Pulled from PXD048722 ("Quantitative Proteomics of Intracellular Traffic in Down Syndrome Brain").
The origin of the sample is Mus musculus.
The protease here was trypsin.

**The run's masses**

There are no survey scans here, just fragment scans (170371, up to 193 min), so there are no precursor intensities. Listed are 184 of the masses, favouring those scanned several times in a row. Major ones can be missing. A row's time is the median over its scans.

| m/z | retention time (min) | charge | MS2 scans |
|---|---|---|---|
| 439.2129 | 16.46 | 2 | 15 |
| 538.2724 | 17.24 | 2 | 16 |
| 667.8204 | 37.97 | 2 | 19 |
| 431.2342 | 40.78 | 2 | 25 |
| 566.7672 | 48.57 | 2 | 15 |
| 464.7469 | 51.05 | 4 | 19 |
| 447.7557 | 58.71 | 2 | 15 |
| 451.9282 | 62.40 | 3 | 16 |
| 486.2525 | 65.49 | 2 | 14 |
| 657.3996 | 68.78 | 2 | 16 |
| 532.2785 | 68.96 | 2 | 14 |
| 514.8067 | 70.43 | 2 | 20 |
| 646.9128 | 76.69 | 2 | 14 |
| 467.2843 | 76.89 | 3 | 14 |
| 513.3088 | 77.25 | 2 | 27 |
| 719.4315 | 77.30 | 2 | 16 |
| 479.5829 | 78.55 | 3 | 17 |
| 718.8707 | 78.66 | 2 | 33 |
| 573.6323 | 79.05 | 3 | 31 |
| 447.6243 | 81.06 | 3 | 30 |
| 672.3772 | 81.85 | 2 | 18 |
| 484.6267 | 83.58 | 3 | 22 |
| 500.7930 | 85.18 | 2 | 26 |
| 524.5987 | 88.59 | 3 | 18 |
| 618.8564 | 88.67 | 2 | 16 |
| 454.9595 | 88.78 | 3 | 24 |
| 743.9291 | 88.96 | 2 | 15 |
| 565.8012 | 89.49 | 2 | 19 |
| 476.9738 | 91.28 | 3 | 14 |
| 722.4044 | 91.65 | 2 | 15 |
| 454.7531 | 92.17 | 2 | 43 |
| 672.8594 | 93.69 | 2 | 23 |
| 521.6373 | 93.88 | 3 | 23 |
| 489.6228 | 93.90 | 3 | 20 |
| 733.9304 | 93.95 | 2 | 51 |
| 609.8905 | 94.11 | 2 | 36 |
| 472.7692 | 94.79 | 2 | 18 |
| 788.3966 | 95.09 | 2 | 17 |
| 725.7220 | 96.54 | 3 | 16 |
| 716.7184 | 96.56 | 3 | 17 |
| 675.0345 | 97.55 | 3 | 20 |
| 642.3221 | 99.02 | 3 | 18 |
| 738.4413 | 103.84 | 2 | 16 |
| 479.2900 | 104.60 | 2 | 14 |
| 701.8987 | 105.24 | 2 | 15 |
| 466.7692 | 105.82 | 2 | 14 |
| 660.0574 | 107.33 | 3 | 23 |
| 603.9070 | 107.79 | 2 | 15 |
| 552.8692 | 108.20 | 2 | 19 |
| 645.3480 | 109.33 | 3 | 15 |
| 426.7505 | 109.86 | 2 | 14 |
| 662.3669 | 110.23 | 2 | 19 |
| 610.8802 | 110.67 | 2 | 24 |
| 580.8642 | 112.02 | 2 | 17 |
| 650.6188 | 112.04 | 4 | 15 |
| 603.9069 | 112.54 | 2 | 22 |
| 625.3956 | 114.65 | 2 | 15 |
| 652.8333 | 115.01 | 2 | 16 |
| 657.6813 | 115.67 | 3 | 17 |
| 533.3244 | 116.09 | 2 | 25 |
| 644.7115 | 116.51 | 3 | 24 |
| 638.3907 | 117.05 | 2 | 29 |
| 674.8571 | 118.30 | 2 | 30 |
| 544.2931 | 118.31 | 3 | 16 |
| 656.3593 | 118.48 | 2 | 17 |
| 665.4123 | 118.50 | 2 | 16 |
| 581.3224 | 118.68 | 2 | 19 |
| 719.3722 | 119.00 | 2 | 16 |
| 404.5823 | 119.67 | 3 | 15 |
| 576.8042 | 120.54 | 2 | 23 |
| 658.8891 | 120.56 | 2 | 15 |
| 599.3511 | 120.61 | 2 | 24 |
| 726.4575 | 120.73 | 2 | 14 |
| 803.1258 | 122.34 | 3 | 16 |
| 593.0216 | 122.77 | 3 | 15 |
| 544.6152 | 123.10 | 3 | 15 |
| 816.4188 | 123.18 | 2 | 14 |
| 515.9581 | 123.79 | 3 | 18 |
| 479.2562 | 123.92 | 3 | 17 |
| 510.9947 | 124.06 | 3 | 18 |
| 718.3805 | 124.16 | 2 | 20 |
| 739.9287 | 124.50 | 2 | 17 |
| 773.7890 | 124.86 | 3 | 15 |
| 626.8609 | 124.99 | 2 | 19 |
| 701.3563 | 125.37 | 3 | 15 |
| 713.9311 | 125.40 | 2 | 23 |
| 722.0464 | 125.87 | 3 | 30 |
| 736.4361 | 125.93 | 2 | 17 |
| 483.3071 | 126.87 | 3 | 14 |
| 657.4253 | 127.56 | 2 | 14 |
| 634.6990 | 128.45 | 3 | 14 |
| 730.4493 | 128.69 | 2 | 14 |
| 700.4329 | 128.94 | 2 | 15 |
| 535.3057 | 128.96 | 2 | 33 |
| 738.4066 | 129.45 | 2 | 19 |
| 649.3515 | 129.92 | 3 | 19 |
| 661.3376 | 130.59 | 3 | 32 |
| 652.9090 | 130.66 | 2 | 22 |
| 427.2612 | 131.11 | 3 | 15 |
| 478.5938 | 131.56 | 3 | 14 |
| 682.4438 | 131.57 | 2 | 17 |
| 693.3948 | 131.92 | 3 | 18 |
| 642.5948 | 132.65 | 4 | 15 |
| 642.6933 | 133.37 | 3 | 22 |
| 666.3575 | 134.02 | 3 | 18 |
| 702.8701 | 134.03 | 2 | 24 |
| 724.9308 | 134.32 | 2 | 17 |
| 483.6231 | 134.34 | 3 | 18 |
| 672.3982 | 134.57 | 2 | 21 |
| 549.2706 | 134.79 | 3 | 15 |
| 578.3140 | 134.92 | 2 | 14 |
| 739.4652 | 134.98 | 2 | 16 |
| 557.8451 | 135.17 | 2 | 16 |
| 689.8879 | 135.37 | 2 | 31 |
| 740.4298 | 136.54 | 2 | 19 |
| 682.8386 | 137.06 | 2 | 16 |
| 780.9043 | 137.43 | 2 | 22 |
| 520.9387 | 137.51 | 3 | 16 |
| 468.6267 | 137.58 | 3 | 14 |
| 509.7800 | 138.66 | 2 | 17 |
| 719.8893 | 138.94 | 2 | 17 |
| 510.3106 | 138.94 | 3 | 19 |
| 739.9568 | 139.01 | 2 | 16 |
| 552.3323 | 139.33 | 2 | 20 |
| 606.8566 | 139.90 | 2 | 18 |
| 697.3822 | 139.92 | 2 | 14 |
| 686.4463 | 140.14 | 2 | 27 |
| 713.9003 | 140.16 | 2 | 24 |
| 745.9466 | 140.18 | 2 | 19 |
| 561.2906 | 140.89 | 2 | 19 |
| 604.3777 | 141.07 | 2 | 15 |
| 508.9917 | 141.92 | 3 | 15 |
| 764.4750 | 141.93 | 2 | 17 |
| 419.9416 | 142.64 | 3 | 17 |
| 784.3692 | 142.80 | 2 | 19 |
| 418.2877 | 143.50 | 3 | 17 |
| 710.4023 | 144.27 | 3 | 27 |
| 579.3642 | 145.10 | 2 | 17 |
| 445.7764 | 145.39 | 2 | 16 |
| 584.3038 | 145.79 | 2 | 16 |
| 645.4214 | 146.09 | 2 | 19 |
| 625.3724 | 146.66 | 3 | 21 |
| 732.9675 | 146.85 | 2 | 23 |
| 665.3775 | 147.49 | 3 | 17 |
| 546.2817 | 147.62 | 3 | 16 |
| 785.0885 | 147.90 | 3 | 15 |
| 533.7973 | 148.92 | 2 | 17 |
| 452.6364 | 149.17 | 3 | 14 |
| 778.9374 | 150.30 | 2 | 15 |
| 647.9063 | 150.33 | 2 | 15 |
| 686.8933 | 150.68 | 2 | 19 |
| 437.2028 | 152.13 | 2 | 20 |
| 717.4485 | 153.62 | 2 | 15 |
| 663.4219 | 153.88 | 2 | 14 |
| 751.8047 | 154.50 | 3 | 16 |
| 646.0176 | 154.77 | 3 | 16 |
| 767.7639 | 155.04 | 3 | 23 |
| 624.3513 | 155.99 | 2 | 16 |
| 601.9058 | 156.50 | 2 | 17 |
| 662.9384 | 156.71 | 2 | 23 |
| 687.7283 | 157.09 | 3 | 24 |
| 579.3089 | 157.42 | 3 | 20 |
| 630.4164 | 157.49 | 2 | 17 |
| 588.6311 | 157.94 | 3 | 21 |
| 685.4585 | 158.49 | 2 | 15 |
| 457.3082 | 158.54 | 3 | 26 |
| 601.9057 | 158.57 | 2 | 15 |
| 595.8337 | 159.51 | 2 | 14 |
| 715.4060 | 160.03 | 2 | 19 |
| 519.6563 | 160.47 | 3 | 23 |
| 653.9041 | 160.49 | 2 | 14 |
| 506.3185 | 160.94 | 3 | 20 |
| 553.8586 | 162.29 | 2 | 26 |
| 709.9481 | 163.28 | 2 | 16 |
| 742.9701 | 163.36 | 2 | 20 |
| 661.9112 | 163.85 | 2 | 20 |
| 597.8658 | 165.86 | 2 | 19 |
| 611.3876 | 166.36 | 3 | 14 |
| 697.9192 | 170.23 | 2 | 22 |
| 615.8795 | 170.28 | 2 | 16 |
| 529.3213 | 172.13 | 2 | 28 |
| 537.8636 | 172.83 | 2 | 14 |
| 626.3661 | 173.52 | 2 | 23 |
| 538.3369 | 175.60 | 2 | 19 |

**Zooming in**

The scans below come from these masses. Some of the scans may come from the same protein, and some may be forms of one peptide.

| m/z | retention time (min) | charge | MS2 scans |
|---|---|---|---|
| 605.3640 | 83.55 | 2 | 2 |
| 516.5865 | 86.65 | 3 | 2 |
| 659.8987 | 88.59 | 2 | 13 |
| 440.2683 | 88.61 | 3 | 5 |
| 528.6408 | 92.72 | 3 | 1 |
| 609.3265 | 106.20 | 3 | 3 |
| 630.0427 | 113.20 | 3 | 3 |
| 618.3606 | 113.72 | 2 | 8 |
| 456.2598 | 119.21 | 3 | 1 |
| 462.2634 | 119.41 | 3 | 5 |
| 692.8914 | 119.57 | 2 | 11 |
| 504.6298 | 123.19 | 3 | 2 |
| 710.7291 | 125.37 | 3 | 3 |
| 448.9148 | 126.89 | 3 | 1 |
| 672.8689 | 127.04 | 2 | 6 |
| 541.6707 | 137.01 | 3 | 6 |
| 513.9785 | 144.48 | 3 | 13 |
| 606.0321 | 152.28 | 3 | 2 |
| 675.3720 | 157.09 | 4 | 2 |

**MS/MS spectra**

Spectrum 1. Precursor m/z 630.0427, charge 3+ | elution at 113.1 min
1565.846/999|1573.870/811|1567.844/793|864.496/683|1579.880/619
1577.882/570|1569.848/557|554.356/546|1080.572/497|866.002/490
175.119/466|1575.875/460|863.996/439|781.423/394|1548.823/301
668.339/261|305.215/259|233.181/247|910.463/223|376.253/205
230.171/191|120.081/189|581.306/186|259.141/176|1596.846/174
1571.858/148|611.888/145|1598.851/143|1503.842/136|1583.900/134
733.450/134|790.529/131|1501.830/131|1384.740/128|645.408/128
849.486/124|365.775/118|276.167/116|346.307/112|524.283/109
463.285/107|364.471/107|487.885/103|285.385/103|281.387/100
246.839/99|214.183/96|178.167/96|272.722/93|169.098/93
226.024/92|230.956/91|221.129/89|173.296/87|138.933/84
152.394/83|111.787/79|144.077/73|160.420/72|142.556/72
Leading candidate: (tmtpro)-AK(tmtpro)GLEISGTFTR 99%
Peak labels: {"Imm-F": 120.081, "y1": 175.119, "y2-NH3": 259.141, "y2": 276.167, "tag ion": 305.215, "b1": 376.253, "y4": 524.283, "b5++": 554.356, "y5": 581.306, "b7-H2O++": 645.408, "y6": 668.339, "b9++": 733.450, "y7": 781.423, "y8": 910.463, "y10": 1080.572}

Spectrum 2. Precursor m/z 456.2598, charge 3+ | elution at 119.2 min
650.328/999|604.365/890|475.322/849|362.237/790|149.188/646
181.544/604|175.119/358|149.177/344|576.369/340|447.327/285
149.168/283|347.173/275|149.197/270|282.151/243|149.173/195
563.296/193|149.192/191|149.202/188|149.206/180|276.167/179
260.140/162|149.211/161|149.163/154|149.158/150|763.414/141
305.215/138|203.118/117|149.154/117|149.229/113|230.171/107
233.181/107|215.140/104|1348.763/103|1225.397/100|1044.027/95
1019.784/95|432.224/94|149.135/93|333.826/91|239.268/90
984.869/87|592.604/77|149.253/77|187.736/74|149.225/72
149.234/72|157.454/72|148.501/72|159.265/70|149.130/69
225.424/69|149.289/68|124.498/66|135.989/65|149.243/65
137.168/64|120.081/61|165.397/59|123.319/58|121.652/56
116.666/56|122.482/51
Leading candidate: (tmtpro)-GLEISGT(-h2o)FTR 75%; alternatively (tmtpro)-GLEISGTFT(-h2o)R 5%
Peak labels (first sequence): {"Imm-F": 120.081, "y1": 175.119, "y3-H2O++": 203.118, "y2": 276.167, "y5++": 282.151, "tag ion": 305.215, "b1": 362.237, "a2": 447.327, "b2": 475.322, "y5": 563.296, "a3": 576.369, "b3": 604.365, "y6": 650.328, "y7": 763.414}

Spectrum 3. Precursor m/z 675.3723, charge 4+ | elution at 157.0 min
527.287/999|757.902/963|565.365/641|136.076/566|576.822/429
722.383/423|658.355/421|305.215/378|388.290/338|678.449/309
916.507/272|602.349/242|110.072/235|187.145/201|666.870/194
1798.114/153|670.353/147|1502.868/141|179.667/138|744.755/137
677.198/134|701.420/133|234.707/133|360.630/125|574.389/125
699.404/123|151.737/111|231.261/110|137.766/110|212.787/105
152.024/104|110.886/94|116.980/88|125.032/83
Leading candidate: (tmtpro)-APEVSQHVYQAYETILK(tmtpro)N 99%
Peak labels: {"Imm-H": 110.072, "Imm-Y": 136.076, "tag ion": 305.215, "b7++": 527.287, "y2": 565.365, "b8++": 576.822, "b3": 602.349, "b9++": 658.355, "y3": 678.449, "b4": 701.420, "b10++": 722.383, "b11++": 757.902, "b6": 916.507}

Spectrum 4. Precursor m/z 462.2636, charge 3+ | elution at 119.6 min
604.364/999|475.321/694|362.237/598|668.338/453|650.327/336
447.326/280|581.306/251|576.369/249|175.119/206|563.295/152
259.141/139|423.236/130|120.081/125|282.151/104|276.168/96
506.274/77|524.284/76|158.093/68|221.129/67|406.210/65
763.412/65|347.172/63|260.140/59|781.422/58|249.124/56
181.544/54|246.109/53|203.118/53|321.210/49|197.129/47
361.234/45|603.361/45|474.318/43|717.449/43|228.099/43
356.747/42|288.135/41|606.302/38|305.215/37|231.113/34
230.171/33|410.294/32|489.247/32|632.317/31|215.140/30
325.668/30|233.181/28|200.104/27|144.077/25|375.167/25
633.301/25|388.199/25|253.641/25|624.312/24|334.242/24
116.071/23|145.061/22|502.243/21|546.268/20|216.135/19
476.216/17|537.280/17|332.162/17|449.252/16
Compared with scan 1, this peptide measures about 503.34 Da lighter. The peaks in common include scan 1's y1, y2, y4, y5, y6 and y7.
Leading candidate: (tmtpro)-GLEISGTFTR 99%
Peak labels: {"Imm-F": 120.081, "internal-SG": 145.061, "y1-NH3": 158.093, "y1": 175.119, "y3-H2O++": 203.118, "internal-TF-CO": 221.129, "internal-SGT-H2O": 228.099, "internal-TF-H2O": 231.113, "internal-SGT": 246.109, "internal-TF": 249.124, "y4-H2O++": 253.641, "y2-NH3": 259.141, "y2": 276.168, "y5-H2O++": 282.151, "tag ion": 305.215, "y6-H2O++": 325.668, "a1": 334.242, "b1": 362.237, "y3-NH3": 406.210, "y3": 423.236, "a2": 447.326, "b2": 475.321, "y4-H2O": 506.274, "y4": 524.284, "y5-H2O": 563.295, "a3": 576.369, "y5": 581.306, "b3": 604.364, "y6-H2O": 650.327, "y6": 668.338, "b4": 717.449, "y7-H2O": 763.412, "y7": 781.422}

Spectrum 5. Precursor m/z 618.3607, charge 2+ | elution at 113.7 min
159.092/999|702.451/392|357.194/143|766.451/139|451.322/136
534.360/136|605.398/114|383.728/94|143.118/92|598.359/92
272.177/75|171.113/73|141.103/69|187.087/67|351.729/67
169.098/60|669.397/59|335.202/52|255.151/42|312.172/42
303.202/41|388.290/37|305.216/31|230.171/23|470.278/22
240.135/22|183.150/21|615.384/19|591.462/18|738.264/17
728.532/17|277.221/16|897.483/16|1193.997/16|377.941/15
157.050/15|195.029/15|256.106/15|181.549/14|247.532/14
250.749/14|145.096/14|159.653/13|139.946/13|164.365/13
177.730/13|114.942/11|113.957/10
Leading candidate: AVWLPAM(ox)K(tmtpro) 99%
Peak labels: {"internal-PA-CO": 141.103, "a2": 143.118, "Imm-W": 159.092, "internal-PA": 169.098, "b2": 171.113, "tag ion": 305.216, "y4-CH4SO++": 351.729, "b3": 357.194, "y4++": 383.728, "y1": 451.322, "b4": 470.278, "y2-CH4SO": 534.360, "y2": 598.359, "y3-CH4SO": 605.398, "y3": 669.397, "y4-CH4SO": 702.451, "y4": 766.451}

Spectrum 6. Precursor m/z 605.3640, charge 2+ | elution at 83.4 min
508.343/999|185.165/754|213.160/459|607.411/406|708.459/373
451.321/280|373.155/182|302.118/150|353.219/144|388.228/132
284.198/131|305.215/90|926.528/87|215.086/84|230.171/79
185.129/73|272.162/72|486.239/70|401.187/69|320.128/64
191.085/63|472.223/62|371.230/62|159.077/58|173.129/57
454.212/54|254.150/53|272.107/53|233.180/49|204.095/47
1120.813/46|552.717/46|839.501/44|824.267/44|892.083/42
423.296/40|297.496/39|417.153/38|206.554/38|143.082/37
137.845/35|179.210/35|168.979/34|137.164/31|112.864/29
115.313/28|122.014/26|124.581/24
Leading candidate: VIASMTVGK(tmtpro) 99%
Peak labels: {"internal-AS": 159.077, "internal-IA": 185.129, "a2": 185.165, "b2": 213.160, "internal-IAS-H2O": 254.150, "internal-IAS": 272.162, "b3": 284.198, "internal-SMT-H2O": 302.118, "tag ion": 305.215, "internal-SMT": 320.128, "b4-H2O": 353.219, "b4": 371.230, "y1": 451.321, "y2": 508.343, "y3": 607.411, "y4": 708.459, "y5": 839.501, "y6": 926.528}

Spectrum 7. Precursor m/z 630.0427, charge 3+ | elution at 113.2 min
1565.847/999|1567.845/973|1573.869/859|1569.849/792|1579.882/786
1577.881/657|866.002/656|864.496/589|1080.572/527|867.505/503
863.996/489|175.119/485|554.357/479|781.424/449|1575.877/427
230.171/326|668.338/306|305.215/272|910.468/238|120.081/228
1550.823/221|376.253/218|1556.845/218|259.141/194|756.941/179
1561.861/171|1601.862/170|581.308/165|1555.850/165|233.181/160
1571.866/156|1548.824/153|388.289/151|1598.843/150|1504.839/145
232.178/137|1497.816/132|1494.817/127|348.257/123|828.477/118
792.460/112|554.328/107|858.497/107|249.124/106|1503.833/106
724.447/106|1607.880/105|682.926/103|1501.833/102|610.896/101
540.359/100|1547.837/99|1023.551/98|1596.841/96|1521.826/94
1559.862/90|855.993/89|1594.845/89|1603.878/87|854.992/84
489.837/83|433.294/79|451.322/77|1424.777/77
The same precursor as scan 1 and at about the same time. Shared peaks include that scan's b1, b5++, y1, y5, y6, y7, y8 and y10.
Leading candidate: (tmtpro)-AK(tmtpro)GLEISGTFTR 99%
Peak labels: {"Imm-F": 120.081, "y1": 175.119, "y2-NH3": 259.141, "tag ion": 305.215, "a1": 348.257, "b1": 376.253, "b3++": 433.294, "b4++": 489.837, "b5++": 554.357, "y5": 581.308, "b6++": 610.896, "y6": 668.338, "b8++": 682.926, "b9-H2O++": 724.447, "y11++": 756.941, "y7": 781.424, "y8": 910.468, "y9": 1023.551, "y10": 1080.572}

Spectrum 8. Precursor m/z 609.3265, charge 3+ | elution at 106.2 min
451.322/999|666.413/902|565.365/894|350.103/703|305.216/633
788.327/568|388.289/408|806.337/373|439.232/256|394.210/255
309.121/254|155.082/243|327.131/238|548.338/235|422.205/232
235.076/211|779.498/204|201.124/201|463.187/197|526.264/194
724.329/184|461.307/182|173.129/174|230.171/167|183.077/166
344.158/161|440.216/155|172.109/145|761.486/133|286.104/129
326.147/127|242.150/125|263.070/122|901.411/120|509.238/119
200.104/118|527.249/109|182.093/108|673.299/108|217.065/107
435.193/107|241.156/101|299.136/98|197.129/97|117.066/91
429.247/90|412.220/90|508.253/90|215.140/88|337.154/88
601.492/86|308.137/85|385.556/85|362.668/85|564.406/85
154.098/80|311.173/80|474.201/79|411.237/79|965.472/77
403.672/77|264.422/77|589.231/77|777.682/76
Leading candidate: QAGSISM(ox)DLQLTNK(tmtpro) 99%
Peak labels: {"a2": 172.109, "internal-SI-CO": 173.129, "b2-H2O": 182.093, "b2-NH3": 183.077, "internal-LT-H2O": 197.129, "b2": 200.104, "internal-SI": 201.124, "internal-LT": 215.140, "internal-SM(ox)-H2O": 217.065, "internal-SM(ox)": 235.076, "internal-LQ": 242.150, "internal-M(ox)D": 263.070, "tag ion": 305.216, "b4-H2O": 326.147, "b4-NH3": 327.131, "b4": 344.158, "internal-SM(ox)D": 350.103, "internal-SISM(ox)": 435.193, "b5-H2O": 439.232, "b5-NH3": 440.216, "y1": 451.322, "internal-ISM(ox)D": 463.187, "b6-H2O": 526.264, "b6-NH3": 527.249, "y2-NH3": 548.338, "y2": 565.365, "y3": 666.413, "b7-H2O": 673.299, "y4-H2O": 761.486, "y4": 779.498, "b8-H2O": 788.327, "b8": 806.337, "b9-H2O": 901.411}

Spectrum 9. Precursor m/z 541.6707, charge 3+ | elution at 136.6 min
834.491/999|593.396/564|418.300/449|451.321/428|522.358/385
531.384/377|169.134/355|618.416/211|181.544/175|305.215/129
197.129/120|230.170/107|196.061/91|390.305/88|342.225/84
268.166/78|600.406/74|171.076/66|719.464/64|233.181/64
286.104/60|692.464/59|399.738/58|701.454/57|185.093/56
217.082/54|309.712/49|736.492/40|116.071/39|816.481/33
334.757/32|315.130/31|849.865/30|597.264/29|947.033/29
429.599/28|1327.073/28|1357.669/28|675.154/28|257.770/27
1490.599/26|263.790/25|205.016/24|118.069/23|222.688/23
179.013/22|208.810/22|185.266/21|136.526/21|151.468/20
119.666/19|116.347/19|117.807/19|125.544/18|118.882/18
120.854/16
Leading candidate: (tmtpro)-LLSTDPVAAK(tmtpro) 99%
Peak labels: {"internal-PV-CO": 169.134, "internal-PV": 197.129, "internal-TD": 217.082, "internal-PVA": 268.166, "tag ion": 305.215, "a1": 390.305, "b1": 418.300, "y1": 451.321, "y2": 522.358, "b2": 531.384, "y3": 593.396, "b3-H2O": 600.406, "b3": 618.416, "y4": 692.464, "b4-H2O": 701.454, "b4": 719.464, "b5-H2O": 816.481, "b5": 834.491}

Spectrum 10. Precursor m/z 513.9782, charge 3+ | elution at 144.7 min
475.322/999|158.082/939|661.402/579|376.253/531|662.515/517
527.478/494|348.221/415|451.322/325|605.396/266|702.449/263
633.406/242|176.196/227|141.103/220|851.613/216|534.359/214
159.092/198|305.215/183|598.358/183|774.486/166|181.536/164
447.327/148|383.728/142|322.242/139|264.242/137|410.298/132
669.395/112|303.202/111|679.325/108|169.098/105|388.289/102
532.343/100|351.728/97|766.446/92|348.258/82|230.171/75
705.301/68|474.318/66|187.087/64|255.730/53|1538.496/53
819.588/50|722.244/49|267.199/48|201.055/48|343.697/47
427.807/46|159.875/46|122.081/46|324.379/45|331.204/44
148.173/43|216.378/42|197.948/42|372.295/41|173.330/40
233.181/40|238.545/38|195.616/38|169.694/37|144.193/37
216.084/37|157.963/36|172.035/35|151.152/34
Relative to scan 5, the neutral mass is about 304.21 Da heavier. Shared peaks include scan 5's y1, y2, y3, y4 and y4++. Moved by the same mass: that scan's b2 to 475.322, b3 to 661.402, b4 to 774.486.
Leading candidate: (tmtpro)-AVWLPAM(ox)K(tmtpro) 99%
Peak labels: {"Imm-W": 159.092, "tag ion": 305.215, "a1": 348.258, "y4-CH4SO++": 351.728, "b1": 376.253, "y4++": 383.728, "a2": 447.327, "y1": 451.322, "b2": 475.322, "y2-CH4SO": 534.359, "y2": 598.358, "y3-CH4SO": 605.396, "a3": 633.406, "b3": 661.402, "y3": 669.395, "y4-CH4SO": 702.449, "y4": 766.446, "b4": 774.486}

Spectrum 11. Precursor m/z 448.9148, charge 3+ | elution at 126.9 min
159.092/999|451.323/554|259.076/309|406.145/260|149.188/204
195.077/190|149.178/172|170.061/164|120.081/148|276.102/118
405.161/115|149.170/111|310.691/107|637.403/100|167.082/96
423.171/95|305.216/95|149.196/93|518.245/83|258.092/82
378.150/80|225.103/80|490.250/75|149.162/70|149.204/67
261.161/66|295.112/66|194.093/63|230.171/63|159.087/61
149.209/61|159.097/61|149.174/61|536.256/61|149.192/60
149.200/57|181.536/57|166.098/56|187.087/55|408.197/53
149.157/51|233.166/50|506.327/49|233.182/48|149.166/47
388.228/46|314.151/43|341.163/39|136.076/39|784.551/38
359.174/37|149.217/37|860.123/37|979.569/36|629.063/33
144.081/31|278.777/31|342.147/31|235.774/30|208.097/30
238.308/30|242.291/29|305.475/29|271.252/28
Leading candidate: QM(ox)FLATWK(tmtpro) 99%
Peak labels: {"Imm-F": 120.081, "Imm-W": 159.092, "internal-FL-CO": 233.166, "b2-H2O": 258.092, "b2-NH3": 259.076, "internal-FL": 261.161, "b2": 276.102, "internal-M(ox)F": 295.112, "tag ion": 305.216, "y2-NH3++": 310.691, "b3-CH4SO": 359.174, "b3-H2O": 405.161, "b3-NH3": 406.145, "internal-M(ox)FL": 408.197, "b3": 423.171, "y1": 451.323, "b4-H2O": 518.245, "b4": 536.256, "y2": 637.403}

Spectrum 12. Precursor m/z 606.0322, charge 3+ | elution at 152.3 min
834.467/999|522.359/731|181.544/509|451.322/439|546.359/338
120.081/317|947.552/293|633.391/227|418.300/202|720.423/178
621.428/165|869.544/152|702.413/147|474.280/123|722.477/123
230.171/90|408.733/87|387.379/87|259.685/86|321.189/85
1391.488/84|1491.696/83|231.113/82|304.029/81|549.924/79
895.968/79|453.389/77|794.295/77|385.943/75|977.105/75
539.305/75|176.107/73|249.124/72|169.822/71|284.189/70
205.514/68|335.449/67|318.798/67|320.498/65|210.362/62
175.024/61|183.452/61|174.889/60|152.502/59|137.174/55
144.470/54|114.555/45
Leading candidate: (tmtpro)-LQSSNIFTVAK(tmtpro) 99%
Peak labels: {"Imm-F": 120.081, "internal-FT-H2O": 231.113, "internal-FT": 249.124, "b1": 418.300, "y1": 451.322, "y2": 522.359, "b2": 546.359, "y3": 621.428, "b3": 633.391, "b4-H2O": 702.413, "b4": 720.423, "y4": 722.477, "b5": 834.467, "y5": 869.544, "b6": 947.552}

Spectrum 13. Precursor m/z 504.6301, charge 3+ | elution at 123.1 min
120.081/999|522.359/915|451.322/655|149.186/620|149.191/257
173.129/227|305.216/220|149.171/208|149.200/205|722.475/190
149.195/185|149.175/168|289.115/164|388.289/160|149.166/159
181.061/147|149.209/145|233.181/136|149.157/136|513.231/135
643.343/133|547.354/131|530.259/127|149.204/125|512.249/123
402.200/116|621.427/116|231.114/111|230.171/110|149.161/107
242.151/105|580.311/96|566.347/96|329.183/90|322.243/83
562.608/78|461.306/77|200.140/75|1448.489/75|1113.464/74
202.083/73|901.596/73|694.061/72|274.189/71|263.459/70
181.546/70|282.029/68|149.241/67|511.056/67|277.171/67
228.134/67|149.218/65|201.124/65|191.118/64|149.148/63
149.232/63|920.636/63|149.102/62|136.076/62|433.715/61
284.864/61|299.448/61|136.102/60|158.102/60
Against scan 12, the neutral mass is about 304.21 Da lighter. The peaks in common include scan 12's y1, y2, y3 and y4. Shifted by that mass: that scan's b2 to 242.151, b3 to 329.183, b5 to 530.259, b6 to 643.343.
Leading candidate: LQSSNIFTVAK(tmtpro) 99%
Peak labels: {"Imm-F": 120.081, "b2": 242.151, "internal-SSN": 289.115, "tag ion": 305.216, "b3": 329.183, "internal-SSNI": 402.200, "y1": 451.322, "b5-H2O": 512.249, "b5-NH3": 513.231, "y2": 522.359, "b5": 530.259, "y3": 621.427, "b6": 643.343, "y4": 722.475}

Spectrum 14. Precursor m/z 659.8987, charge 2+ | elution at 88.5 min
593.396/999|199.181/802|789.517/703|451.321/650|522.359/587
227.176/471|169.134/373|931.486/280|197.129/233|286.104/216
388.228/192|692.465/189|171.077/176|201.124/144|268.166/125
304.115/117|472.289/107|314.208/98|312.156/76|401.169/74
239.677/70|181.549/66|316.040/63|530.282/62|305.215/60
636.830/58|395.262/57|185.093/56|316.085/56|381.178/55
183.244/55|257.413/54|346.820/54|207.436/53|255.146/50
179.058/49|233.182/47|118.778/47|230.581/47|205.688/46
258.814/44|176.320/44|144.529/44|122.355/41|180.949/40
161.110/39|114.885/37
Against scan 9, this peptide measures about 304.21 Da lighter. Recurring here: scan 9's y1, y2, y3 and y4. Shifted by that mass: that scan's b2 to 227.176, b3 to 314.208, b5 to 530.282.
Leading candidate: LLSTDPVAAK(tmtpro) 99%
Peak labels: {"internal-PV-CO": 169.134, "internal-PV": 197.129, "a2": 199.181, "internal-LS": 201.124, "b2": 227.176, "internal-PVA": 268.166, "internal-STD-H2O": 286.104, "internal-STD": 304.115, "tag ion": 305.215, "internal-DPV": 312.156, "b3": 314.208, "y5++": 395.262, "internal-STDP": 401.169, "y1": 451.321, "y2": 522.359, "b5": 530.282, "y3": 593.396, "y4": 692.465, "y5": 789.517}

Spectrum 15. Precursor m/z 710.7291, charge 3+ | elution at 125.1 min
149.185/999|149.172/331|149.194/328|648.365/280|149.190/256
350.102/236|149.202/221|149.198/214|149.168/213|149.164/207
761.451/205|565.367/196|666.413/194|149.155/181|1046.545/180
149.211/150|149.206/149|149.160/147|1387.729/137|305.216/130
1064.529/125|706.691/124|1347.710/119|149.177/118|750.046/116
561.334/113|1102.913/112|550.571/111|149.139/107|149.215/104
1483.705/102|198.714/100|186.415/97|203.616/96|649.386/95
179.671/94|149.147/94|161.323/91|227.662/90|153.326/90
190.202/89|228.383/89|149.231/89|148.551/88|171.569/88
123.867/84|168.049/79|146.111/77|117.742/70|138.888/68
Relative to scan 8, this peptide measures about 304.21 Da heavier. Shared peaks include that scan's y2 and y3. Shifted by that mass: scan 8's b4 to 648.365.
Leading candidate: (tmtpro)-QAGSISM(ox)DLQLTNK(tmtpro) 90%
Peak labels: {"tag ion": 305.216, "b3": 561.334, "y2": 565.367, "b4": 648.365, "y3-NH3": 649.386, "y3": 666.413, "b5": 761.451, "b8-CH4SO": 1046.545}

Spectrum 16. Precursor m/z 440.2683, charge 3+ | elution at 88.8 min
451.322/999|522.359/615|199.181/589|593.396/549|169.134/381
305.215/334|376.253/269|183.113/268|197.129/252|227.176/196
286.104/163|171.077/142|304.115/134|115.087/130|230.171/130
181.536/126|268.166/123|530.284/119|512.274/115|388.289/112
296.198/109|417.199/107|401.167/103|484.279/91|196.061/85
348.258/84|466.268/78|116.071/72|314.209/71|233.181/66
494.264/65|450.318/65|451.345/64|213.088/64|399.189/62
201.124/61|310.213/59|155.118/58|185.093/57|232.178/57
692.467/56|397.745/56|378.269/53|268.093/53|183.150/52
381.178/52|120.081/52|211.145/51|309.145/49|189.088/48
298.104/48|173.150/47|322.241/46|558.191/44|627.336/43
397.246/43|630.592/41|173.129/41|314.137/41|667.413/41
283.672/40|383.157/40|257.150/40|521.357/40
The same neutral mass as scan 14, at another charge and at about the same time. Recurring here: that scan's b2, b3, b5, y1, y2, y3 and y4.
Leading candidate: LLSTDPVAAK(tmtpro) 99%
Peak labels: {"internal-PV-CO": 169.134, "internal-ST-H2O": 171.077, "internal-LS-CO": 173.129, "internal-LS-H2O": 183.113, "internal-DP-CO": 185.093, "internal-ST": 189.088, "internal-PV": 197.129, "a2": 199.181, "internal-LS": 201.124, "internal-DP": 213.088, "b2": 227.176, "internal-PVA": 268.166, "internal-STD-H2O": 286.104, "b3-H2O": 296.198, "internal-STD": 304.115, "tag ion": 305.215, "internal-TDP": 314.137, "b3": 314.209, "b4-H2O": 397.246, "internal-STDP": 401.167, "internal-LSTD": 417.199, "y1": 451.322, "b5-H2O": 512.274, "y2": 522.359, "b5": 530.284, "y3": 593.396, "b6": 627.336, "y4": 692.467}

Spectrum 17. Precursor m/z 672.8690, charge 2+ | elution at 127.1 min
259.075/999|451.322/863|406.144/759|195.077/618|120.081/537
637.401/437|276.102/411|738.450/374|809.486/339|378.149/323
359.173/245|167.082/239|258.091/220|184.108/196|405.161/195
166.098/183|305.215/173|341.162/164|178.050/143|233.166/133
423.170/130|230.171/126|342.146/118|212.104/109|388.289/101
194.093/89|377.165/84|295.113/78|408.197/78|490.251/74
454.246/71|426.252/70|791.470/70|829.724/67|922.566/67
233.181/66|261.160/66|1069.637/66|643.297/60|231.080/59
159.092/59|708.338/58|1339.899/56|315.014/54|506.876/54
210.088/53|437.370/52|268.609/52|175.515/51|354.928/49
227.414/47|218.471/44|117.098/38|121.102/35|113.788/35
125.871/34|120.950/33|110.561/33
The same neutral mass as scan 11, at another charge and at about the same time. Recurring here: that scan's b2, b3, y1 and y2.
Leading candidate: QM(ox)FLATWK(tmtpro) 99%
Peak labels: {"Imm-F": 120.081, "Imm-W": 159.092, "b2-CH4SO": 212.104, "internal-FL-CO": 233.166, "b2-H2O": 258.091, "b2-NH3": 259.075, "internal-FL": 261.160, "b2": 276.102, "internal-M(ox)F": 295.113, "tag ion": 305.215, "b3-CH4SO": 359.173, "b3-H2O": 405.161, "b3-NH3": 406.144, "internal-M(ox)FL": 408.197, "b3": 423.170, "y1": 451.322, "y2": 637.401, "b6": 708.338, "y3": 738.450, "y4-H2O": 791.470, "y4": 809.486, "y5": 922.566, "y6": 1069.637}

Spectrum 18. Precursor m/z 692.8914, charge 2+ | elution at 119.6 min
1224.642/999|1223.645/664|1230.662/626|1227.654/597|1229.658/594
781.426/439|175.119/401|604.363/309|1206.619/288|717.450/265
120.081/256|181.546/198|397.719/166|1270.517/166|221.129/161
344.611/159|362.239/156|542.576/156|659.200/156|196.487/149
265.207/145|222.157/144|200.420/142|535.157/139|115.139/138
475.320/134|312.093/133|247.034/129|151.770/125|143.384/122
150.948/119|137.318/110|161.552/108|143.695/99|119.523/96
The same neutral mass as scan 4, in a different charge state and at about the same time. The peaks in common include scan 4's b1, b2, b3, b4, y1 and y7.
Leading candidate: (tmtpro)-GLEISGTFTR 99%
Peak labels: {"Imm-F": 120.081, "y1": 175.119, "b1": 362.239, "b2": 475.320, "b3": 604.363, "b4": 717.450, "y7": 781.426}

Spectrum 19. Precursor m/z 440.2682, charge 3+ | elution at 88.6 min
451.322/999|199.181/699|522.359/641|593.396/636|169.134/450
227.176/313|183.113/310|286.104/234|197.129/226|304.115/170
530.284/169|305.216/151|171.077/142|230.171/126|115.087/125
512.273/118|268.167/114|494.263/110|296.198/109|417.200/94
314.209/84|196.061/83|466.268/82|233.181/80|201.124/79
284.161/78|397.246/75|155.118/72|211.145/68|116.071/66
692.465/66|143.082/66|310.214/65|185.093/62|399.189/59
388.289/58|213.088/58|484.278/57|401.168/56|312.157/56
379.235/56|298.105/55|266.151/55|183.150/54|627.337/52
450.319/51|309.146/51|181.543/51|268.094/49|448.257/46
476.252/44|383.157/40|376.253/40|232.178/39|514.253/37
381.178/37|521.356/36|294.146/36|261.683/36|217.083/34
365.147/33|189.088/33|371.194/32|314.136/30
Same neutral mass as scan 14, at another charge and at about the same time. Shared peaks include scan 14's b2, b3, b5, y1, y2, y3 and y4.
Leading candidate: LLSTDPVAAK(tmtpro) 99%
Peak labels: {"internal-AA-CO": 115.087, "internal-AA": 143.082, "internal-PV-CO": 169.134, "internal-ST-H2O": 171.077, "internal-LS-H2O": 183.113, "internal-DP-CO": 185.093, "internal-ST": 189.088, "internal-PV": 197.129, "a2": 199.181, "internal-LS": 201.124, "internal-DP": 213.088, "internal-TD": 217.083, "b2": 227.176, "y2++": 261.683, "internal-PVA": 268.167, "internal-STD-H2O": 286.104, "b3-H2O": 296.198, "internal-STD": 304.115, "tag ion": 305.216, "internal-DPV": 312.157, "internal-TDP": 314.136, "b3": 314.209, "b4-H2O": 397.246, "internal-STDP": 401.168, "internal-LSTD": 417.200, "y1": 451.322, "b5-H2O": 512.273, "y2": 522.359, "b5": 530.284, "y3": 593.396, "b6": 627.337, "y4": 692.465}

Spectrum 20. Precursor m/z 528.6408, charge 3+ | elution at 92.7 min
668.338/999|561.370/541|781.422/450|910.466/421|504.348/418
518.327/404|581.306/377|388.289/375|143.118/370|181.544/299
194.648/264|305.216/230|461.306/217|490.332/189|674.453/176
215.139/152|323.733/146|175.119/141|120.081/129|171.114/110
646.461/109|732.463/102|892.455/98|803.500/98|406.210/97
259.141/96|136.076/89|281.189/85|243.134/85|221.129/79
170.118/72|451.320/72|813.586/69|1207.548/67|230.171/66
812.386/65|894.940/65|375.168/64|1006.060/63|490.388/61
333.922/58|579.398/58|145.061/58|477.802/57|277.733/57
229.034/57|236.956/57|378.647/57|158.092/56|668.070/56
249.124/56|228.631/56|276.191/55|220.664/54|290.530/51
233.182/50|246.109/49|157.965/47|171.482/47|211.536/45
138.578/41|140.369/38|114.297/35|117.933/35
Against scan 1, this peptide measures about 304.21 Da lighter. Recurring here: scan 1's y1, y5, y6, y7 and y8.
Leading candidate: AK(tmtpro)GLEISGTFTR 99%
Peak labels: {"Imm-F": 120.081, "internal-GL-CO": 143.118, "internal-SG": 145.061, "y1-NH3": 158.092, "internal-GL": 171.114, "y1": 175.119, "internal-LE-CO": 215.139, "internal-TF-CO": 221.129, "internal-LE": 243.134, "internal-SGT": 246.109, "internal-TF": 249.124, "y2-NH3": 259.141, "b3++": 281.189, "tag ion": 305.216, "y3-NH3": 406.210, "internal-K(tmtpro)G": 490.332, "b2": 504.348, "b3": 561.370, "y5": 581.306, "a4": 646.461, "y6": 668.338, "b4": 674.453, "internal-K(tmtpro)GLE": 732.463, "y7": 781.422, "b5": 803.500, "y8-H2O": 892.455, "y8": 910.466}

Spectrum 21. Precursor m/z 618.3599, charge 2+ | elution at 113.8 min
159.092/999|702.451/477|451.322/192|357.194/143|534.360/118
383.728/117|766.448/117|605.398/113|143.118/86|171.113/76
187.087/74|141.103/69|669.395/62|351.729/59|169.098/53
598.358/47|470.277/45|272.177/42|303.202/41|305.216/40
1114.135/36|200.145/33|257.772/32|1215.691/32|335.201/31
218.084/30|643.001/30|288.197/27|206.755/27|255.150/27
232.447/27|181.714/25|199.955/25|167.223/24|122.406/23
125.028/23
The same precursor as scan 5 and at about the same time. Shared peaks include that scan's b2, b3, b4, y1, y2, y3, y4 and y4++.
Leading candidate: AVWLPAM(ox)K(tmtpro) 99%
Peak labels: {"internal-PA-CO": 141.103, "a2": 143.118, "Imm-W": 159.092, "internal-PA": 169.098, "b2": 171.113, "tag ion": 305.216, "y4-CH4SO++": 351.729, "b3": 357.194, "y4++": 383.728, "y1": 451.322, "b4": 470.277, "y2-CH4SO": 534.360, "y2": 598.358, "y3-CH4SO": 605.398, "y3": 669.395, "y4-CH4SO": 702.451, "y4": 766.448}

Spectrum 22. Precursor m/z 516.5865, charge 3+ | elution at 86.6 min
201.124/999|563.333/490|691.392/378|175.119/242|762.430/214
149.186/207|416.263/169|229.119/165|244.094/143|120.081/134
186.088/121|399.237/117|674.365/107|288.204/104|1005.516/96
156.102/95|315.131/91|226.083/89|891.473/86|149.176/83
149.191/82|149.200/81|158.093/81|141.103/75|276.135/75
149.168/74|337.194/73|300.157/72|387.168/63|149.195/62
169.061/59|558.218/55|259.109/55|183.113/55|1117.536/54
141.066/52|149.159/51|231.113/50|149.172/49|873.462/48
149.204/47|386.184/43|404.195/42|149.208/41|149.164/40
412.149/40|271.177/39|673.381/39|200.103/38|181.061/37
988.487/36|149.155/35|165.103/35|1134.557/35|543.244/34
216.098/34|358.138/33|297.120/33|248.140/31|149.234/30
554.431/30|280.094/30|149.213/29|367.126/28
Leading candidate: DIANENEAQFQIR 99%
Peak labels: {"Imm-F": 120.081, "y1-NH3": 158.093, "y1": 175.119, "internal-AN": 186.088, "internal-AQ": 200.103, "a2": 201.124, "internal-NE-CO": 216.098, "internal-NE-H2O": 226.083, "b2": 229.119, "internal-NE": 244.094, "internal-QF-CO": 248.140, "y2-NH3": 271.177, "internal-QF": 276.135, "y2": 288.204, "internal-ANE-H2O": 297.120, "b3": 300.157, "internal-ANE": 315.131, "internal-NEN": 358.138, "y3-NH3": 399.237, "internal-QFQ": 404.195, "y3": 416.263, "b5": 543.244, "y4": 563.333, "y5-NH3": 674.365, "y5": 691.392, "y6": 762.430, "y7-H2O": 873.462, "y7": 891.473, "y8-NH3": 988.487, "y8": 1005.516, "y9-NH3": 1117.536, "y9": 1134.557}

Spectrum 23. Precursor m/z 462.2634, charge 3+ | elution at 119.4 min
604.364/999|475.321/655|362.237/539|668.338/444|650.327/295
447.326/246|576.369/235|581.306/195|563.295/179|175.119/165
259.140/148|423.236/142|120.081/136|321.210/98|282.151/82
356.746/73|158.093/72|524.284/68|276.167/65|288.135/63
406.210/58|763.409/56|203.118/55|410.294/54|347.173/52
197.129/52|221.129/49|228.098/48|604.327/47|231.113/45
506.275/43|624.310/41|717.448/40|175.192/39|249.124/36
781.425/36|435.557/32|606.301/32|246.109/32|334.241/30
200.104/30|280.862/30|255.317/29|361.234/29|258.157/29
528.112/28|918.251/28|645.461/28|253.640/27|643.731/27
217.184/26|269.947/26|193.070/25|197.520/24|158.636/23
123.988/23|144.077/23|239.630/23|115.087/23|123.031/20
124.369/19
Same neutral mass as scan 18, at another charge and at about the same time. The peaks in common include scan 18's b1, b2, b3, b4, y1 and y7.
Leading candidate: (tmtpro)-GLEISGTFTR 99%
Peak labels: {"Imm-F": 120.081, "y1-NH3": 158.093, "y1": 175.119, "y3-H2O++": 203.118, "internal-TF-CO": 221.129, "internal-SGT-H2O": 228.098, "internal-TF-H2O": 231.113, "internal-SGT": 246.109, "internal-TF": 249.124, "y4-H2O++": 253.640, "y2-H2O": 258.157, "y2-NH3": 259.140, "y2": 276.167, "y5-H2O++": 282.151, "a1": 334.241, "b1": 362.237, "y3-NH3": 406.210, "y3": 423.236, "a2": 447.326, "b2": 475.321, "y4-H2O": 506.275, "y4": 524.284, "y5-H2O": 563.295, "a3": 576.369, "y5": 581.306, "b3": 604.364, "y6-H2O": 650.327, "y6": 668.338, "b4": 717.448, "y7-H2O": 763.409, "y7": 781.425}

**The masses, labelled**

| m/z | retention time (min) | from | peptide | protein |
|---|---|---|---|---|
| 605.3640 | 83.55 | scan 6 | VIASMTVGK(tmtpro) | Ap1b1 |
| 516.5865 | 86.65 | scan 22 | DIANENEAQFQIR | Ap1b1 |
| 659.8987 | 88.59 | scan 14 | LLSTDPVAAK(tmtpro) | Ap1b1 |
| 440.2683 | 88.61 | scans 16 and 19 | LLSTDPVAAK(tmtpro) | Ap1b1 |
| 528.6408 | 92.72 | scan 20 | AK(tmtpro)GLEISGTFTR | Ap1b1 |
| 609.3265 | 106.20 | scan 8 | QAGSISM(ox)DLQLTNK(tmtpro) | Ap1b1 |
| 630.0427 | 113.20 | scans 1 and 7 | (tmtpro)-AK(tmtpro)GLEISGTFTR | Ap1b1 |
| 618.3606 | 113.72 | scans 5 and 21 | AVWLPAM(ox)K(tmtpro) | Ap1b1 |
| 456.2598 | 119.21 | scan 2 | (tmtpro)-GLEISGT(-h2o)FTR (site uncertain) | Ap1b1 |
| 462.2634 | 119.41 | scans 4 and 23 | (tmtpro)-GLEISGTFTR | Ap1b1 |
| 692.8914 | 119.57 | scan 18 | (tmtpro)-GLEISGTFTR | Ap1b1 |
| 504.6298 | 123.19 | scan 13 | LQSSNIFTVAK(tmtpro) | Ap1b1 |
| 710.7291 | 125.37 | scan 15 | (tmtpro)-QAGSISM(ox)DLQLTNK(tmtpro) | Ap1b1 |
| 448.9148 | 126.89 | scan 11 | QM(ox)FLATWK(tmtpro) | Ap1b1 |
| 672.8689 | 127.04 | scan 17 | QM(ox)FLATWK(tmtpro) | Ap1b1 |
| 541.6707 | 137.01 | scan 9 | (tmtpro)-LLSTDPVAAK(tmtpro) | Ap1b1 |
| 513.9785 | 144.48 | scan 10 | (tmtpro)-AVWLPAM(ox)K(tmtpro) | Ap1b1 |
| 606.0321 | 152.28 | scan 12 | (tmtpro)-LQSSNIFTVAK(tmtpro) | Ap1b1 |
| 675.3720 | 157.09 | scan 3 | (tmtpro)-APEVSQHVYQAYETILK(tmtpro)N | Ap1b1 |

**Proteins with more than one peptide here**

- Scans 1, 2, 3, 4, 5, 6, 7, 8, 9, 10, 11, 12, 13, 14, 15, 16, 17, 18, 19, 20, 21, 22 and 23: 10 peptides of AP-1 complex subunit beta-1 (Ap1b1, O35643). These scans cover residues 37-45, 529-538, 718-751, 841-861, 874-884 and 926-943 of its 943 residues.